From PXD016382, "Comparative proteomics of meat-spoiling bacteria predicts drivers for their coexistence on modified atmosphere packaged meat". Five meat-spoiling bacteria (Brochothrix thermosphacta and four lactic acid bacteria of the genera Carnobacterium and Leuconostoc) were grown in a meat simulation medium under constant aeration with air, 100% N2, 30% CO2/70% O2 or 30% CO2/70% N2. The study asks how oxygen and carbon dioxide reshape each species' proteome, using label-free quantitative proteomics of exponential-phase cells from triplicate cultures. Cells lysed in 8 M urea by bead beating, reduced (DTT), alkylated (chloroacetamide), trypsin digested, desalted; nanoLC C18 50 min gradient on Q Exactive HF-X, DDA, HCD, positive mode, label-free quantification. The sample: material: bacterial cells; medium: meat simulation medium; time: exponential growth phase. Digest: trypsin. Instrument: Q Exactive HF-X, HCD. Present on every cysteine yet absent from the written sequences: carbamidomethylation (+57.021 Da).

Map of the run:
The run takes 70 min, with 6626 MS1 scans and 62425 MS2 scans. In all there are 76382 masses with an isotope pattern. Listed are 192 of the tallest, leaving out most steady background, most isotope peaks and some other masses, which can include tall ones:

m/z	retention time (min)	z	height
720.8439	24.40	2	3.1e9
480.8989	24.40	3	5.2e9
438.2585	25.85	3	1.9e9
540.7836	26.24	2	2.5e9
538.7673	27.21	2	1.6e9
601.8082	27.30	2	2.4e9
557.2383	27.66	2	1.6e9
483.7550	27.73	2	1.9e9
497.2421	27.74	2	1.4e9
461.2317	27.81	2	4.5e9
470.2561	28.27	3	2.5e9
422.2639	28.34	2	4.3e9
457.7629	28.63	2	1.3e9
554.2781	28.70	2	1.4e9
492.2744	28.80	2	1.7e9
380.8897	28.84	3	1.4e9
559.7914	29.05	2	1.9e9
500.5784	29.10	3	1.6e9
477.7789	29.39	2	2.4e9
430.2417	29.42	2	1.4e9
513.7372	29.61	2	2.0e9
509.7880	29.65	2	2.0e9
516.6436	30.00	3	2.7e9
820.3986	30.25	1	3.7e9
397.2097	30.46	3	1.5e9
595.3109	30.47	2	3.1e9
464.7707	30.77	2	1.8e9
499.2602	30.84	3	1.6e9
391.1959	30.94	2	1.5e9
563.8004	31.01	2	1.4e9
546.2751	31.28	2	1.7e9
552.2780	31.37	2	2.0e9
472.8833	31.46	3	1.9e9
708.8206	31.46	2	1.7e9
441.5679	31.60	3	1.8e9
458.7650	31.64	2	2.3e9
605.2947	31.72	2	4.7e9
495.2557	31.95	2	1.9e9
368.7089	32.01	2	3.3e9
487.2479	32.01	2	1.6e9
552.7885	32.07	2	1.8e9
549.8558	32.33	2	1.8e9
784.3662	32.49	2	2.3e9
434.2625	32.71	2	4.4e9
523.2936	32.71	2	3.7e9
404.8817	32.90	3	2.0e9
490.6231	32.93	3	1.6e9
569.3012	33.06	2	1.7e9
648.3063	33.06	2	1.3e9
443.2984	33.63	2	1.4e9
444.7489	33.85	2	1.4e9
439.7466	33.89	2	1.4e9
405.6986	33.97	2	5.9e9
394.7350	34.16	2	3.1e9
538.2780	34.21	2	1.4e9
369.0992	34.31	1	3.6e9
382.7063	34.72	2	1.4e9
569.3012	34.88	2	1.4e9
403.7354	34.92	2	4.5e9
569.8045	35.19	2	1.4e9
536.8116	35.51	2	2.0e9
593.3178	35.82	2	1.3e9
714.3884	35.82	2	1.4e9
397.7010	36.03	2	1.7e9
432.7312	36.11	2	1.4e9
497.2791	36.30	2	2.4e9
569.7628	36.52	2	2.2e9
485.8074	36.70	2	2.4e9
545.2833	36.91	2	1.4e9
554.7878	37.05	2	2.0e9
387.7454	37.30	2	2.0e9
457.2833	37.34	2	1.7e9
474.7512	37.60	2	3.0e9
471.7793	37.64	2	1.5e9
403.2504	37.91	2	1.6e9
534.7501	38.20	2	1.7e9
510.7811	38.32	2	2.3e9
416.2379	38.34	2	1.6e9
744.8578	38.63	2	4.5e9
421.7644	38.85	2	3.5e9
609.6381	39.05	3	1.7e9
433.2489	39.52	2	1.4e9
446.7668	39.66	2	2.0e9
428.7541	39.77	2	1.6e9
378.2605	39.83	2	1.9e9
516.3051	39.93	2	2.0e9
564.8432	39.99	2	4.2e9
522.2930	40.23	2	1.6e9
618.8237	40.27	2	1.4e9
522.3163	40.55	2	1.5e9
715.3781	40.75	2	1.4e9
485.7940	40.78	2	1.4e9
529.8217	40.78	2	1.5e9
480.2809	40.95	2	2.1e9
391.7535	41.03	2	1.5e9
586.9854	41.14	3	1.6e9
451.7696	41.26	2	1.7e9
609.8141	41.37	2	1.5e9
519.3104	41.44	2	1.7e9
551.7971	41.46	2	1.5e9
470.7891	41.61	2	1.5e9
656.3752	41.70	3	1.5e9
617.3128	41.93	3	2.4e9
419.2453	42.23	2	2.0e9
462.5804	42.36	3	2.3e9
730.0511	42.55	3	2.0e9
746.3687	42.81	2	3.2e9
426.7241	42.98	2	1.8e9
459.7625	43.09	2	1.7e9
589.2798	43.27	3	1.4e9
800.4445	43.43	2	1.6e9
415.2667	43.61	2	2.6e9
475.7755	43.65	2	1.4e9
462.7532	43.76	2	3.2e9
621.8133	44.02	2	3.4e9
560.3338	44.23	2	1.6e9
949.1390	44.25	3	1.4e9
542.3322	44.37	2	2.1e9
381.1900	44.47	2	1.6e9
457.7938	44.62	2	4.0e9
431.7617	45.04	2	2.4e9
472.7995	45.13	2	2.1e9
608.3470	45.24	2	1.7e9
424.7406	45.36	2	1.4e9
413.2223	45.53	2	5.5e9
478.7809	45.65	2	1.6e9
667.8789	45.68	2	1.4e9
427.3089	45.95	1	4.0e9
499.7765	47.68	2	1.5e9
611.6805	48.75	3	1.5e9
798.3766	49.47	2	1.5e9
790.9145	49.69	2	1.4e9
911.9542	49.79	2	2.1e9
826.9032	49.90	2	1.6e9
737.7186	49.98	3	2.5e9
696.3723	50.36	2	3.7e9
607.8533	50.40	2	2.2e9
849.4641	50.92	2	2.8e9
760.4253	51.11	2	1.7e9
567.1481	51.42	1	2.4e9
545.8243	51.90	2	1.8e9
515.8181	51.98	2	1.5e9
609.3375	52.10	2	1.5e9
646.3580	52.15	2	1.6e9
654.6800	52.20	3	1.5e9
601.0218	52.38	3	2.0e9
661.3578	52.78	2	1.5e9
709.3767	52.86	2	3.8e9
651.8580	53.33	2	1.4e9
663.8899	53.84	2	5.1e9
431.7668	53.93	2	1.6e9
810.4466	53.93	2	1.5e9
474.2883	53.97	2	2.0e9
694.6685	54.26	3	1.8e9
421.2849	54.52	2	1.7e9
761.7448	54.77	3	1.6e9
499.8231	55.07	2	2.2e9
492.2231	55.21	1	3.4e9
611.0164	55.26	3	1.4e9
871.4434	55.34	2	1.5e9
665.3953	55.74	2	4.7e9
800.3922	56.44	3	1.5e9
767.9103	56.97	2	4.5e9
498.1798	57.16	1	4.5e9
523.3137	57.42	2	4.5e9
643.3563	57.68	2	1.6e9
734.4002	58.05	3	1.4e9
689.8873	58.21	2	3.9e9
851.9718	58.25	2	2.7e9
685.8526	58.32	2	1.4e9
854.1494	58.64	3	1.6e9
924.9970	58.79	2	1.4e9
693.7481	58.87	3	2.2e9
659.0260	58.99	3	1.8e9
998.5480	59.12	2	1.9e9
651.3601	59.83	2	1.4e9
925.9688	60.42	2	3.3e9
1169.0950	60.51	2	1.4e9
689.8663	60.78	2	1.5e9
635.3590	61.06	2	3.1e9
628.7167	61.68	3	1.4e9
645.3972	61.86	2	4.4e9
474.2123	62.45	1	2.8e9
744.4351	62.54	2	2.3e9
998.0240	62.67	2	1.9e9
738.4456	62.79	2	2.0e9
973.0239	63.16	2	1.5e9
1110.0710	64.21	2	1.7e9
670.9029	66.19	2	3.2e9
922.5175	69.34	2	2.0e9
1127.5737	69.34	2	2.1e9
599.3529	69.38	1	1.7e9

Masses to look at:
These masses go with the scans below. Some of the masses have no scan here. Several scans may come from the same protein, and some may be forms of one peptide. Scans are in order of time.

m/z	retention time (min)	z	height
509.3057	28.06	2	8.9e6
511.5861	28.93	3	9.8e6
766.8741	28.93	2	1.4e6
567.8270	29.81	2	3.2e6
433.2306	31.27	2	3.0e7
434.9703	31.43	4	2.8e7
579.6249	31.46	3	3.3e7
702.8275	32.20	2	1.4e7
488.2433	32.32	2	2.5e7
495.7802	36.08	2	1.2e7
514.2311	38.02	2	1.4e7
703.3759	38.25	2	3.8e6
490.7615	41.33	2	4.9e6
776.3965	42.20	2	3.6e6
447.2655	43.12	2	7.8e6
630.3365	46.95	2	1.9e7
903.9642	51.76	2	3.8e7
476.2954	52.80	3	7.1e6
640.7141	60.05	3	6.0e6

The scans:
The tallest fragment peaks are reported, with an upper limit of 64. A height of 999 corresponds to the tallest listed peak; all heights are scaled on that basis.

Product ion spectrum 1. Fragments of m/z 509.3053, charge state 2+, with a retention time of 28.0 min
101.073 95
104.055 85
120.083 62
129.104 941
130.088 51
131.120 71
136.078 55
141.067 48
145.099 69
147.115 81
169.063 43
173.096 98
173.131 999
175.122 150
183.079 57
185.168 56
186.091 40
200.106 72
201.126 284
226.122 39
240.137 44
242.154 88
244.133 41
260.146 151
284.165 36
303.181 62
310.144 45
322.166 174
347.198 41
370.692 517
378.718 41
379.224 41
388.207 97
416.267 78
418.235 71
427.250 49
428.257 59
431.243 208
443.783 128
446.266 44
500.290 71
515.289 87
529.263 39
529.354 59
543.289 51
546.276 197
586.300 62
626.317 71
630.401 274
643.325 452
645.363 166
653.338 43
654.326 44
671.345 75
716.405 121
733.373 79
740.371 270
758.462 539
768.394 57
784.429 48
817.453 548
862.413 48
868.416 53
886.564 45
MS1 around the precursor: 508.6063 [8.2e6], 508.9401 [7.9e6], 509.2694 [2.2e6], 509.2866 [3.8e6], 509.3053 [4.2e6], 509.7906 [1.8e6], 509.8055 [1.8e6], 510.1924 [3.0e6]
Peaks accounted for: 101.073 is immonium Q, 104.055 is immonium M, 175.122 is y1+, 260.146 is b2+, 303.181 is y2+, 388.207 is b3+, 416.267 is y3+, 443.783 is y7++, 529.354 is y4+, 630.401 is y5+, 758.462 is y6+, 886.564 is y7+
First choice: MKQTIIQR
Chance of being right: 99%
Looks chimeric with: TVTAVQAAEK, charge 2, m/z 509.29; its peaks: 147.115 is y1+, 201.126 is b2+, 347.198 is y3+, 418.235 is y4+, 645.363 is y6+, 716.405 is y7+, 817.453 is y8+

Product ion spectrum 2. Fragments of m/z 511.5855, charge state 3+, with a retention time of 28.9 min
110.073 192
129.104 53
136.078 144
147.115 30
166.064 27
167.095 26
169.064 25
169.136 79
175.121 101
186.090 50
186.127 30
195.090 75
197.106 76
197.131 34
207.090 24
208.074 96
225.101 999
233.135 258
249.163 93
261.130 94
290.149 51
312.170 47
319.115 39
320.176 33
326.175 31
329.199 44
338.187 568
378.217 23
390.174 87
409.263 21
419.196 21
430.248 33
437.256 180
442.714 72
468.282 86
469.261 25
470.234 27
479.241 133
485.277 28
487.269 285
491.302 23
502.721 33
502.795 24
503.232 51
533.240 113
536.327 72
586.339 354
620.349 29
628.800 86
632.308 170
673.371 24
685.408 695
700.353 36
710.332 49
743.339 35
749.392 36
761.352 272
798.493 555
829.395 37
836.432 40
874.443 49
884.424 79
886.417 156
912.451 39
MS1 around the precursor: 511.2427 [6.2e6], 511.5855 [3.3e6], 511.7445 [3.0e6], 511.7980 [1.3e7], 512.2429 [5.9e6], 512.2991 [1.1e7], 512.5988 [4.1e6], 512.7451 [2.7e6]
Peaks accounted for: 129.104 is y1-H2O+, 136.078 is immonium Y, 147.115 is y1+, 249.163 is a2+, 491.302 is y4+, 620.349 is y5+, 628.800 is y10++, 710.332 is y11++, 749.392 is y6+, 912.451 is y7+
First choice: LYSEQYEESTRK
Chance of being right: 90%
Looks chimeric with: SHIVVGTPGR, charge 2, m/z 511.80; its peaks: 175.121 is y1+, 225.101 is b2+, 329.199 is y3+, 338.187 is b3+, 430.248 is y4+, 437.256 is b4+, 487.269 is y5+, 536.327 is b5+, 586.339 is y6+, 685.408 is y7+, 798.493 is y8+

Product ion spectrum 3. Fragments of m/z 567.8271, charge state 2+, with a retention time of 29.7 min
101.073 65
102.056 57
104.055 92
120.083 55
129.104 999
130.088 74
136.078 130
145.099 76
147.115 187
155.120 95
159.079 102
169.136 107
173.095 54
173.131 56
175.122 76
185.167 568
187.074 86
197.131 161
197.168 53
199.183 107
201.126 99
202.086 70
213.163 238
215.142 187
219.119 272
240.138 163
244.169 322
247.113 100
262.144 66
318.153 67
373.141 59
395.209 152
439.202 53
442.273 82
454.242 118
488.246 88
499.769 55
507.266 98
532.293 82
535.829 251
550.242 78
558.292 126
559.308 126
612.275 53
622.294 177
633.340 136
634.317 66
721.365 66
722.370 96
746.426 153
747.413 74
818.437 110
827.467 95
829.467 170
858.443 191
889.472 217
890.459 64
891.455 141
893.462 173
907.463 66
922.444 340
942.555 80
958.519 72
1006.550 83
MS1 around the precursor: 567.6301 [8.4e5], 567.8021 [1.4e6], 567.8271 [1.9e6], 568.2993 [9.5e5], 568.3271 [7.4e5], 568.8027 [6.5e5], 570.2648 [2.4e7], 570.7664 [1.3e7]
Peaks accounted for: 101.073 is immonium Q, 104.055 is immonium M, 175.122 is y1+, 532.293 is y5+, 535.829 is parent-CH4SO++, 559.308 is parent-NH3++, 633.340 is y6+, 746.426 is y7+, 829.467 is y8-CH4SO+, 893.462 is y8+, 942.555 is y9-CH4SO+, 1006.550 is y9+
First choice: KIM[Oxidation]LTAQTGR
Chance of being right: 90%
Looks chimeric with: VISNVDAAM[Oxidation]AK, charge 2, m/z 567.80; its peaks: 147.115 is y1+, 213.163 is b2+, 507.266 is y5+, 622.294 is y6+, 721.365 is y7+, 922.444 is y9+

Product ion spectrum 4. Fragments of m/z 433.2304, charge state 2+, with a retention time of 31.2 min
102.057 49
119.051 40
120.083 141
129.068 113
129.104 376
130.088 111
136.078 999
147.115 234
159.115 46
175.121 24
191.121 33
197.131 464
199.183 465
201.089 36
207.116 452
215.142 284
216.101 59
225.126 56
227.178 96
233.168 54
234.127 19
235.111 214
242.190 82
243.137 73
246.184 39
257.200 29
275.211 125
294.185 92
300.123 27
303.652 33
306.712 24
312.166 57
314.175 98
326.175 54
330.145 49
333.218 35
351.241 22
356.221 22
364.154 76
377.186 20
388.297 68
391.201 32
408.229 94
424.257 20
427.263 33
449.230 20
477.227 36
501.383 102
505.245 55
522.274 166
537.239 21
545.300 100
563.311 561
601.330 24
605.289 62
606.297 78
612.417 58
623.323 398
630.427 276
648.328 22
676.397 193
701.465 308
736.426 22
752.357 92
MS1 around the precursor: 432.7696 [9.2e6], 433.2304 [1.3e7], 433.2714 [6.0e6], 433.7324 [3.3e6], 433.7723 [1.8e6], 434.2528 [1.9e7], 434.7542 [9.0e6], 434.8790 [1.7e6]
Peaks accounted for: 102.057 is a1+, 120.083 is immonium F, 129.104 is y1-H2O+, 130.088 is y1-NH3+, 147.115 is y1+, 215.142 is a2+, 225.126 is b2-H2O+, 243.137 is b2+, 294.185 is y2+, 303.652 is y5-NH3++, 312.166 is y5++, 326.175 is b3-H2O+, 330.145 is int(TNN), 391.201 is y3-NH3+, 408.229 is y3+, 505.245 is y4-NH3+, 522.274 is y4+, 606.297 is y5-NH3+, 623.323 is y5+
First choice: EITNNFK
Chance of being right: 90%
Looks chimeric with: YAELLKK, charge 2, m/z 432.77; its peaks: 235.111 is b2+, 275.211 is y2+, 364.154 is b3+, 388.297 is y3+, 501.383 is y4+, 630.427 is y5+, 701.465 is y6+

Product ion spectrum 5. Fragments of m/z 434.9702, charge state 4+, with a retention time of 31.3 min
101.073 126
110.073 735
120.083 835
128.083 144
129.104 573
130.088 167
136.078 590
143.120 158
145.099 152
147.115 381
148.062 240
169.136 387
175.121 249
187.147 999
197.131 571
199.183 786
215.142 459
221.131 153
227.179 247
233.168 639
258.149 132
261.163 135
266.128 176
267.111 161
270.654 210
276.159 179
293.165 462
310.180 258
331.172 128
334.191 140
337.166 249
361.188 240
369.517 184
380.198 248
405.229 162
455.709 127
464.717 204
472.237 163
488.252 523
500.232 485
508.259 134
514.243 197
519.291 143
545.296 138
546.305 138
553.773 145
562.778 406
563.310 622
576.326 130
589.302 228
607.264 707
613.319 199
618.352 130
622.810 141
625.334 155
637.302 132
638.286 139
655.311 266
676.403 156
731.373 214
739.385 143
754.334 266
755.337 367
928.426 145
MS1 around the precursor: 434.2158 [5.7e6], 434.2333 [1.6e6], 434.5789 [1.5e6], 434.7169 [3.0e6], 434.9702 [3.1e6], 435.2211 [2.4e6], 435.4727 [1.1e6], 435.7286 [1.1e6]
Peaks accounted for: 101.073 is a2+, 110.073 is immonium H, 136.078 is immonium Y, 175.121 is y1+, 266.128 is b3+, 337.166 is b4+, 405.229 is b8++, 455.709 is y8-H2O++, 464.717 is y8++, 472.237 is a5+, 488.252 is y4+, 500.232 is b5+, 553.773 is y10-H2O++, 562.778 is y10++, 589.302 is y5+, 613.319 is b6+, 637.302 is int(PVDSHT), 928.426 is y8+
First choice: AGHAYIPVDSHTPSER
Chance of being right: 99%

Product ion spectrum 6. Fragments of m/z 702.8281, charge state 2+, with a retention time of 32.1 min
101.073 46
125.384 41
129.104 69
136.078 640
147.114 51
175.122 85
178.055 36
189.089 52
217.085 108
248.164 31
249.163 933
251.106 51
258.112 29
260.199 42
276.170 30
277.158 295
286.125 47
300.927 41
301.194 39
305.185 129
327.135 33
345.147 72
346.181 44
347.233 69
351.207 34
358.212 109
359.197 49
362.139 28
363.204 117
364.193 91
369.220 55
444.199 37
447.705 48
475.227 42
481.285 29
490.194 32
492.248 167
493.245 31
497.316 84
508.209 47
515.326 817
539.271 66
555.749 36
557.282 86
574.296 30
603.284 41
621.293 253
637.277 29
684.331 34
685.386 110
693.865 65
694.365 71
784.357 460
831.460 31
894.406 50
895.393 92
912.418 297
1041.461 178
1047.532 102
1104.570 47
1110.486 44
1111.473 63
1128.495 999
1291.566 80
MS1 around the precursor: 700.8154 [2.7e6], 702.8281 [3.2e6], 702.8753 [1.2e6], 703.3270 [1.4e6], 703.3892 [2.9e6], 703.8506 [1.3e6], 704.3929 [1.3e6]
Peaks accounted for: 101.073 is immonium Q, 136.078 is immonium Y, 175.122 is y1+, 189.089 is int(ST), 217.085 is int(SE), 249.163 is a2+, 251.106 is int(YS), 258.112 is int(EQ), 276.170 is y2+, 277.158 is b2+, 327.135 is int(SEQ-H2O), 345.147 is int(SEQ), 346.181 is b3-H2O+, 363.204 is y3+, 364.193 is b3+, 447.705 is y7-H2O++, 475.227 is b4-H2O+, 492.248 is y4+, 508.209 is int(YSEQ), 555.749 is y9-H2O++, 603.284 is b5-H2O+, 621.293 is b5+, 637.277 is y10-H2O++, 784.357 is b6+, 894.406 is y7-H2O+, 895.393 is b7-H2O+, 912.418 is y7+, 1041.461 is y8+, 1110.486 is y9-H2O+, 1111.473 is b9-H2O+, 1128.495 is y9+, 1291.566 is y10+
First choice: LYSEQYEESTR
Chance of being right: 99%
Looks chimeric with: RAQTGFAVTDGPGK, charge 2, m/z 702.88; its peaks: 147.114 is y1+, 301.194 is y3+, 358.212 is y4+, 831.460 is b8+, 1047.532 is b10+

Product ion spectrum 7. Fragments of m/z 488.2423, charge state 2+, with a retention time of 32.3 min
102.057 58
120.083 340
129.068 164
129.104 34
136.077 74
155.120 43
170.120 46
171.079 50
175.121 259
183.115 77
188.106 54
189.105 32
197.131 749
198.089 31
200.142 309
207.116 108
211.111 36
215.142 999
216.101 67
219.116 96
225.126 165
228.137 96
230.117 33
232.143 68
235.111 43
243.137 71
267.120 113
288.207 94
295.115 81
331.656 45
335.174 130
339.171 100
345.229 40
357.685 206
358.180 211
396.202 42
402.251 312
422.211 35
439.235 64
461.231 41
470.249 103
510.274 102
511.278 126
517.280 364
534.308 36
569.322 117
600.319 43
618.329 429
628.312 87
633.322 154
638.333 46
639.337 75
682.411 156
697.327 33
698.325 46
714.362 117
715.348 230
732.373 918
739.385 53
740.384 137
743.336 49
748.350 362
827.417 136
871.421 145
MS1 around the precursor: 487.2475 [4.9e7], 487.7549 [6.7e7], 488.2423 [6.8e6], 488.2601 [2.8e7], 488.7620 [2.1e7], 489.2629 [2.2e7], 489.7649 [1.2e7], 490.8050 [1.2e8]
Peaks accounted for: 175.121 is y1+, 200.142 is a2+, 211.111 is b2-NH3+, 228.137 is b2+, 232.143 is y2+, 345.229 is y3+, 633.322 is y5+, 748.350 is y6+
First choice: NLDCQLGR
Chance of being right: 90%
Looks chimeric with: FSTQAYTR, charge 2, m/z 487.25; its peaks: 235.111 is b2+, 439.235 is y3+, 510.274 is y4+, 638.333 is y5+, 698.325 is b6+, 739.385 is y6+

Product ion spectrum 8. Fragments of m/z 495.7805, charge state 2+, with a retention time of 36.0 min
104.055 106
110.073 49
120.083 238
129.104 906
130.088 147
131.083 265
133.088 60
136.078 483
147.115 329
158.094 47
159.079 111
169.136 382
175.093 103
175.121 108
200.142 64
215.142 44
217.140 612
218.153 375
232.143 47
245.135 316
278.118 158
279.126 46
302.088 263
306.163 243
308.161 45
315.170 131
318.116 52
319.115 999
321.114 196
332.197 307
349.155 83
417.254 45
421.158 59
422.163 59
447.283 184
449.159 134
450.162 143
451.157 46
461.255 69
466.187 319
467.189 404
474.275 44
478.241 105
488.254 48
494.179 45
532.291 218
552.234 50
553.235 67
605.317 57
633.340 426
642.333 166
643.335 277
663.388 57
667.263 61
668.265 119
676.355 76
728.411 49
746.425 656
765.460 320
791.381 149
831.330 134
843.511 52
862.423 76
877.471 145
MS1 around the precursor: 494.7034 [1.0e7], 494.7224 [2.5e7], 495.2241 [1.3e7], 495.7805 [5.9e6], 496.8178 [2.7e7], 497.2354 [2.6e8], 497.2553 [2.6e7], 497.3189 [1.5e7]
Against scan 3, this peptide measures about 144.09 Da lighter. The peaks in common include scan 3's y1+, y5+, y6+ and y7+.
Peaks accounted for: 104.055 is immonium M, 158.094 is y1-NH3+, 175.121 is y1+, 217.140 is a2+, 232.143 is y2+, 245.135 is b2+, 461.255 is y4+, 532.291 is y5+, 633.340 is y6+, 728.411 is y7-H2O+, 746.425 is y7+, 877.471 is y8+
First choice: IMLTAQTGR
Chance of being right: 99%

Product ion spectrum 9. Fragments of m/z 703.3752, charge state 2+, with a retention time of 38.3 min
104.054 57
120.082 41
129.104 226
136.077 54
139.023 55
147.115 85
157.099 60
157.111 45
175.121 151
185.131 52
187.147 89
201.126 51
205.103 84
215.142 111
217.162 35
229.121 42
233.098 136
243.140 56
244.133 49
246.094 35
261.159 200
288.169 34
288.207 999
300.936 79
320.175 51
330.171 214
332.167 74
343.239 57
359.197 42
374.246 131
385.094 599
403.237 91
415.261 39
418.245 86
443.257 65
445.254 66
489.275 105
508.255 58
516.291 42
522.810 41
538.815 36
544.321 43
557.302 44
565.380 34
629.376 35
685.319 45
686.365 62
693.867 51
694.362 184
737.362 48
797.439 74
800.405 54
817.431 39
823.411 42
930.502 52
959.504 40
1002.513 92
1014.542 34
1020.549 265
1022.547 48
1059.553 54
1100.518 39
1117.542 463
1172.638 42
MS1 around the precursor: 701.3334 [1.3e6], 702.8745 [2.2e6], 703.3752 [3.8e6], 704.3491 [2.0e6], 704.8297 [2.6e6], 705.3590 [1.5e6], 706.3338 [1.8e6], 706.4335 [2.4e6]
Peaks accounted for: 136.077 is immonium Y, 157.111 is y1-H2O+, 175.121 is y1+, 288.207 is y2+, 320.175 is b2+, 403.237 is y3+, 693.867 is parent-H2O++, 694.362 is parent-NH3++, 1002.513 is b9+, 1100.518 is b10-NH3+, 1117.542 is b10+
First choice: RYPVNASVDDLR selected as M+1
Chance of being right: 70%

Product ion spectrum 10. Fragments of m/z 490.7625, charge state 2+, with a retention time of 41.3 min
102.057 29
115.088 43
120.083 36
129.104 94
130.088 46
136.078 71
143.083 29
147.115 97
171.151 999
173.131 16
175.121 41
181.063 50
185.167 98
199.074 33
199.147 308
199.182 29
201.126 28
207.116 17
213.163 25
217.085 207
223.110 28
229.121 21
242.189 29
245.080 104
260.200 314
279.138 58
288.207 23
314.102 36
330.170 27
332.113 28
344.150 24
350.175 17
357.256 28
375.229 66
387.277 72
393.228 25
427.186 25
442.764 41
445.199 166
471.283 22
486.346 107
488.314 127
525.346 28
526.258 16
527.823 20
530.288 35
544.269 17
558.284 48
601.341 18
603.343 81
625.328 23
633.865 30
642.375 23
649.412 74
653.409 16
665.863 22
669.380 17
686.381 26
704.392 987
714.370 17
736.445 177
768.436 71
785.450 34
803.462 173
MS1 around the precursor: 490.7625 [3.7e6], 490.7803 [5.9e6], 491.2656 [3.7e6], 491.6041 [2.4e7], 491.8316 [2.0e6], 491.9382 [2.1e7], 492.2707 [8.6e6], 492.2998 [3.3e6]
Peaks accounted for: 102.057 is immonium E, 136.078 is immonium Y, 175.121 is y1+, 217.085 is a2+, 245.080 is b2+, 288.207 is y2+, 314.102 is b3-H2O+, 332.113 is b3+, 387.277 is y3+, 486.346 is y4+, 649.412 is y5+, 736.445 is y6+
First choice: DESYVVIR
Chance of being right: 99%

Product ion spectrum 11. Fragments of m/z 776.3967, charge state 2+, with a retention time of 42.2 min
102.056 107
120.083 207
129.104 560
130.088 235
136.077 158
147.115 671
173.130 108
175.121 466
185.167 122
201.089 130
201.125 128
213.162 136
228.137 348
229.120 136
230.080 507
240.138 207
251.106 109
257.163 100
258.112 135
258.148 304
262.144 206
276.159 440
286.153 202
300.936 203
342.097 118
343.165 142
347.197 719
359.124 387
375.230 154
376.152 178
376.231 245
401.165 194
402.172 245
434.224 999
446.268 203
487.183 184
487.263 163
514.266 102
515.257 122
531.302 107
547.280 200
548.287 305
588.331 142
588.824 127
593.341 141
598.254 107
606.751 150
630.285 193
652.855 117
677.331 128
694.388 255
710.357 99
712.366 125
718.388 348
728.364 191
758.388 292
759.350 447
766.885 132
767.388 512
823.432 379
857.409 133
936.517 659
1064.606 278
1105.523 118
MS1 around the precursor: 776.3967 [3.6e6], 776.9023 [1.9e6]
Peaks accounted for: 102.056 is immonium E, 120.083 is immonium F, 129.104 is y1-H2O+, 130.088 is y1-NH3+, 147.115 is y1+, 201.089 is int(AE), 230.080 is b2+, 257.163 is int(QK), 258.112 is int(EQ), 258.148 is y2-H2O+, 276.159 is y2+, 342.097 is b3-NH3+, 347.197 is y3+, 359.124 is b3+, 446.268 is y4+, 487.183 is b4+, 588.331 is y10-NH3++, 593.341 is y5+, 598.254 is b5-NH3+, 652.855 is y11-NH3++, 694.388 is y6+, 710.357 is b6-H2O+, 718.388 is y12++, 728.364 is b6+, 766.885 is parent-H2O++, 767.388 is parent-NH3++, 823.432 is y7+, 857.409 is b7+, 936.517 is y8+, 1064.606 is y9+, 1105.523 is b9+
First choice: DNEQKLETFVAEK selected as M+1
Chance of being right: 99%

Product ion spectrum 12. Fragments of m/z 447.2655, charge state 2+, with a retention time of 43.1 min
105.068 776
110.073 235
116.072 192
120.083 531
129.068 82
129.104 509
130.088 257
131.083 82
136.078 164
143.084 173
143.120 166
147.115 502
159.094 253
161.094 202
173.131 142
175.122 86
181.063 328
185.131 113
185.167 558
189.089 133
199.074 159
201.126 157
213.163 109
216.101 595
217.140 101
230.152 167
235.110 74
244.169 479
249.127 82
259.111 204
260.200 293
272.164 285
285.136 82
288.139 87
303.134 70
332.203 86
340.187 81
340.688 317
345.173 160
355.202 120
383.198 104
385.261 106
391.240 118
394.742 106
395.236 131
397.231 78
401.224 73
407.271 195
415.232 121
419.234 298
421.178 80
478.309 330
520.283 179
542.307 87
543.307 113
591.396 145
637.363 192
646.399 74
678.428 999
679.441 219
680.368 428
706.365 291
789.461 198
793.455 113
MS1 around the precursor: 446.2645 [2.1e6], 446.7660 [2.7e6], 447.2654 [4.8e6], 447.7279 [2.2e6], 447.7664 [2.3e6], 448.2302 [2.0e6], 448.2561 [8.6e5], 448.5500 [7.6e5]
Peaks accounted for: 120.083 is immonium F, 129.104 is y1-H2O+, 130.088 is y1-NH3+, 147.115 is y1+, 199.074 is b2-NH3+, 216.101 is b2+, 260.200 is y2+, 272.164 is int(SIA), 303.134 is b3+, 332.203 is int(IAF), 394.742 is y7-H2O++, 395.236 is y7-NH3++, 407.271 is y3+, 419.234 is int(SIAF), 478.309 is y4+, 591.396 is y5+, 678.428 is y6+, 789.461 is y7-NH3+
First choice: SQSIAFIK
Chance of being right: 99%

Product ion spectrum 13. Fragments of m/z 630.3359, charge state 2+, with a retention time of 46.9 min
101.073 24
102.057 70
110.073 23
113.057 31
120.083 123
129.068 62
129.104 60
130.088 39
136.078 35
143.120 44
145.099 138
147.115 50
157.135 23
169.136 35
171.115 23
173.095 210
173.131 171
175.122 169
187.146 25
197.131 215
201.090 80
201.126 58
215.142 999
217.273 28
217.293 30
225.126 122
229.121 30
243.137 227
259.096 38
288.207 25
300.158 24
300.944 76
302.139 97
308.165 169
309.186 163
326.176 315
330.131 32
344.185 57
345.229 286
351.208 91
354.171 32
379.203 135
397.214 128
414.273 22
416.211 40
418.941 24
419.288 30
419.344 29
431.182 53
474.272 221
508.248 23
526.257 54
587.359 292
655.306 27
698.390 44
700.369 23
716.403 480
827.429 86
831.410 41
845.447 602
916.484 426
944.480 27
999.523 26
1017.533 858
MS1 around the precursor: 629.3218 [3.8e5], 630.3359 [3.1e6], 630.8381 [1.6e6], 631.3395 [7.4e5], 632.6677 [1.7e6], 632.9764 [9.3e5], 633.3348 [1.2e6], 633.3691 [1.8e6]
Peaks accounted for: 102.057 is a1+, 143.120 is int(GI-CO), 145.099 is int(TA-CO), 171.115 is int(GI), 173.095 is int(TA), 175.122 is y1+, 201.090 is int(AE), 215.142 is a2+, 225.126 is b2-H2O+, 243.137 is b2+, 259.096 is int(EE), 288.207 is y2+, 300.158 is int(LEG), 302.139 is int(TAE), 326.176 is b3-H2O+, 330.131 is int(AEE), 344.185 is b3+, 345.229 is y3+, 397.214 is b4-H2O+, 431.182 is int(TAEE), 474.272 is y4+, 526.257 is b5-H2O+, 587.359 is y5+, 655.306 is b6-H2O+, 698.390 is y6-H2O+, 716.403 is y6+, 827.429 is y7-H2O+, 845.447 is y7+, 916.484 is y8+, 999.523 is y9-H2O+, 1017.533 is y9+
First choice: EITAEELEGIR
Chance of being right: 99%

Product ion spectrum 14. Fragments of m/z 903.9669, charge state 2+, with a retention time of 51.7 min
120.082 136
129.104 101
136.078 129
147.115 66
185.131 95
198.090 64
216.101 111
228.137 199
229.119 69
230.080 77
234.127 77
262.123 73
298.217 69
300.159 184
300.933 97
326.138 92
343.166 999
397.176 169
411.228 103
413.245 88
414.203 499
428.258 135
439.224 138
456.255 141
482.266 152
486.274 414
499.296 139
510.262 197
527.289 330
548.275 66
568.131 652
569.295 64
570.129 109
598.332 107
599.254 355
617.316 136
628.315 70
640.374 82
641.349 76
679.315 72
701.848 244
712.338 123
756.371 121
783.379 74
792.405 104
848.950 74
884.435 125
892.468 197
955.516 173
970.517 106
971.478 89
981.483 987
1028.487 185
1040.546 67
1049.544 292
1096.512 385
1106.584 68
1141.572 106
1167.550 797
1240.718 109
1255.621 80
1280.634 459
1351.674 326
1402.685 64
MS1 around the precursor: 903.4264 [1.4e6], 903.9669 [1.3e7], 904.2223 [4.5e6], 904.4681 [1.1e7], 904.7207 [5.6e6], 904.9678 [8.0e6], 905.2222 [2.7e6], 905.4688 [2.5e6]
Peaks accounted for: 129.104 is y1-H2O+, 136.078 is immonium Y, 147.115 is y1+, 185.131 is int(LA), 228.137 is b2+, 229.119 is int(DL), 230.080 is int(ND), 298.217 is int(LAI), 300.159 is int(DLA), 326.138 is b3-NH3+, 343.166 is b3+, 413.245 is int(DLAI), 414.203 is int(NDLA), 428.258 is a4+, 439.224 is y3+, 456.255 is b4+, 499.296 is a5+, 510.262 is b5-NH3+, 527.289 is b5+, 599.254 is y4+, 640.374 is b6+, 712.338 is y5+, 783.379 is y6+, 884.435 is y7+, 981.483 is y8+, 1096.512 is y9+, 1167.550 is y10+, 1280.634 is y11+, 1351.674 is y12+
First choice: LNDLAIADPTAICYEK
Chance of being right: 99%

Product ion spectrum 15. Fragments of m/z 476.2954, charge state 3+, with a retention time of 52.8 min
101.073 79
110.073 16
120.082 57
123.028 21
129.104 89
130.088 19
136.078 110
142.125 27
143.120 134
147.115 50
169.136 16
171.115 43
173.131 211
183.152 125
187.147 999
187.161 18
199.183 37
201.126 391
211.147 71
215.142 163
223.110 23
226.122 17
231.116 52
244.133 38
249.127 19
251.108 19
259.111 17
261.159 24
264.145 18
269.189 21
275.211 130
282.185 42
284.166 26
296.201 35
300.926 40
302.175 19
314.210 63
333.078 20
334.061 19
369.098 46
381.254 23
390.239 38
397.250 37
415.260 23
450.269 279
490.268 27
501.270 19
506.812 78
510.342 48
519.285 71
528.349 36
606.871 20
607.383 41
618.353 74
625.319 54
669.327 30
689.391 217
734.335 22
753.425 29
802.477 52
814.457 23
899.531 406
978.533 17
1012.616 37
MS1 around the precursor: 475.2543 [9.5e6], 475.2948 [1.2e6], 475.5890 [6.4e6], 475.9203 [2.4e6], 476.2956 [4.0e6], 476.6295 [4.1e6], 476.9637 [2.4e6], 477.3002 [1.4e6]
Peaks accounted for: 129.104 is y1-H2O+, 130.088 is y1-NH3+, 143.120 is int(AV-CO), 147.115 is y1+, 171.115 is int(AV), 173.131 is int(LS-CO), 183.152 is int(LP-CO), 187.147 is a2+, 201.126 is int(LS), 211.147 is int(LP), 215.142 is b2+, 244.133 is int(DK), 275.211 is y2+, 282.185 is int(PIA), 284.166 is b3-H2O+, 296.201 is int(LSL-H2O), 302.175 is b3+, 314.210 is int(LSL), 381.254 is int(PIAV), 390.239 is y3+, 397.250 is b4-H2O+, 415.260 is b4+, 450.269 is y8++, 501.270 is y4-H2O+, 506.812 is y9++, 519.285 is y4+, 528.349 is b5+, 606.871 is y11++, 618.353 is y5+, 689.391 is y6+, 802.477 is y7+, 899.531 is y8+, 1012.616 is y9+
First choice: TLSLLPIAVEDKK
Chance of being right: 99%

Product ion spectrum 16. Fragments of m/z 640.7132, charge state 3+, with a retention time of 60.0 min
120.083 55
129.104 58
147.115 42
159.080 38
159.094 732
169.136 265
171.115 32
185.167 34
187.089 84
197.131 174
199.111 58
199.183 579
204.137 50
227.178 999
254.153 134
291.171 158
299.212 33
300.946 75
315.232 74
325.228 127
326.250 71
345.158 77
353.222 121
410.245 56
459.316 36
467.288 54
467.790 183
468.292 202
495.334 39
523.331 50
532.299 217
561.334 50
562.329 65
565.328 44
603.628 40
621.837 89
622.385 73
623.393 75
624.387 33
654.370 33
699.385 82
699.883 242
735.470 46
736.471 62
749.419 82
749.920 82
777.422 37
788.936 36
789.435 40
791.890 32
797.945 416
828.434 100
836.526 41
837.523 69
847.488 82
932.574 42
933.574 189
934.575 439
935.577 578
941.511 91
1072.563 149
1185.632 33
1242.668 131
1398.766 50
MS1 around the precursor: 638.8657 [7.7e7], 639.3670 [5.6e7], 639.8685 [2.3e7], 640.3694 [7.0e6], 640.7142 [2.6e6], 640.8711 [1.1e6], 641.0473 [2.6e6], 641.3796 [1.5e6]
Peaks accounted for: 129.104 is y1-H2O+, 147.115 is y1+, 159.080 is int(SA), 169.136 is int(VP-CO), 171.115 is int(GI), 197.131 is int(VP), 199.183 is a2+, 204.137 is y2+, 227.178 is b2+, 254.153 is int(PVG), 291.171 is y3+, 326.250 is b3+, 353.222 is int(VPVG), 410.245 is int(PVGVG), 523.331 is int(PVGVGI), 532.299 is y16+++, 562.329 is y6+, 621.837 is y12++, 699.385 is y7+, 699.883 is y14++, 749.419 is y15++, 749.920 is y15++ isotope, 788.936 is y16-H2O++, 789.435 is y16-NH3++, 797.945 is y16++, 828.434 is y8+, 847.488 is y17++, 941.511 is y9+, 1072.563 is y10+, 1185.632 is y11+, 1242.668 is y12+, 1398.766 is y14+
First choice: ILVPVGVGIMIEHSAISGK
Chance of being right: 99%

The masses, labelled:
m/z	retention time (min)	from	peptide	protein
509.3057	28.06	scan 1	MKQTIIQR	dltA
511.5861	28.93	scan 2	LYSEQYEESTRK	liaF
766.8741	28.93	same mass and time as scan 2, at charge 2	LYSEQYEESTRK	liaF
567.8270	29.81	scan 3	KIM[Oxidation]LTAQTGR	Veg family protein (A0AAW9JVH1)
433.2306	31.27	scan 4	EITNNFK	dltA
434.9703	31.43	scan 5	AGHAYIPVDSHTPSER	dltA
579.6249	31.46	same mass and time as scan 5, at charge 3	AGHAYIPVDSHTPSER	dltA
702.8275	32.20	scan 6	LYSEQYEESTR	liaF
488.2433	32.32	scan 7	NLDCQLGR	Veg family protein (A0AAW9JVH1)
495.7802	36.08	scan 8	IMLTAQTGR	Veg family protein (A0AAW9JVH1)
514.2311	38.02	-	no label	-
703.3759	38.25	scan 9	RYPVNASVDDLR selected as M+1 (uncertain)	Glycosyl hydrolase family 8 (A0AAW9JX64), if the peptide is right
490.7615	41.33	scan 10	DESYVVIR	liaF
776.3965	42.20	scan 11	DNEQKLETFVAEK selected as M+1	Glycosyl hydrolase family 8 (A0AAW9JX64)
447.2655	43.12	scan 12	SQSIAFIK	Glycosyl hydrolase family 8 (A0AAW9JX64)
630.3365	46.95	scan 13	EITAEELEGIR	dltA
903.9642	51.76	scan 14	LNDLAIADPTAICYEK	dltA
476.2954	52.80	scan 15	TLSLLPIAVEDKK	Glycosyl hydrolase family 8 (A0AAW9JX64)
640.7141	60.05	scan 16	ILVPVGVGIMIEHSAISGK	liaF

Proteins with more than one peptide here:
- Scans 1, 4, 5, 13 and 14: 5 peptides of D-alanine--D-alanyl carrier protein ligase (dltA, A0AAW9K4U0). These scans cover residues 1-24, 76-91, 120-130 and 222-228 of its 507 residues.
- Scans 2, 6, 10 and 16: 4 peptides of Cell wall-active antibiotics response protein LiaF (liaF, A0AAW9JUN5). These scans cover residues 169-176, 184-202 and 219-230 of its 247 residues.
- Scans 3, 7 and 8: 3 peptides of Veg family protein (RAK27_11460, A0AAW9JVH1). These scans cover residues 11-28 of its 85 residues.
- Scans 11, 12 and 15: 3 peptides of Glycosyl hydrolase family 8 (RAK27_11135, A0AAW9JX64). These scans cover residues 63-75, 223-235 and 294-301 of its 390 residues. Scan 9 may belong here too.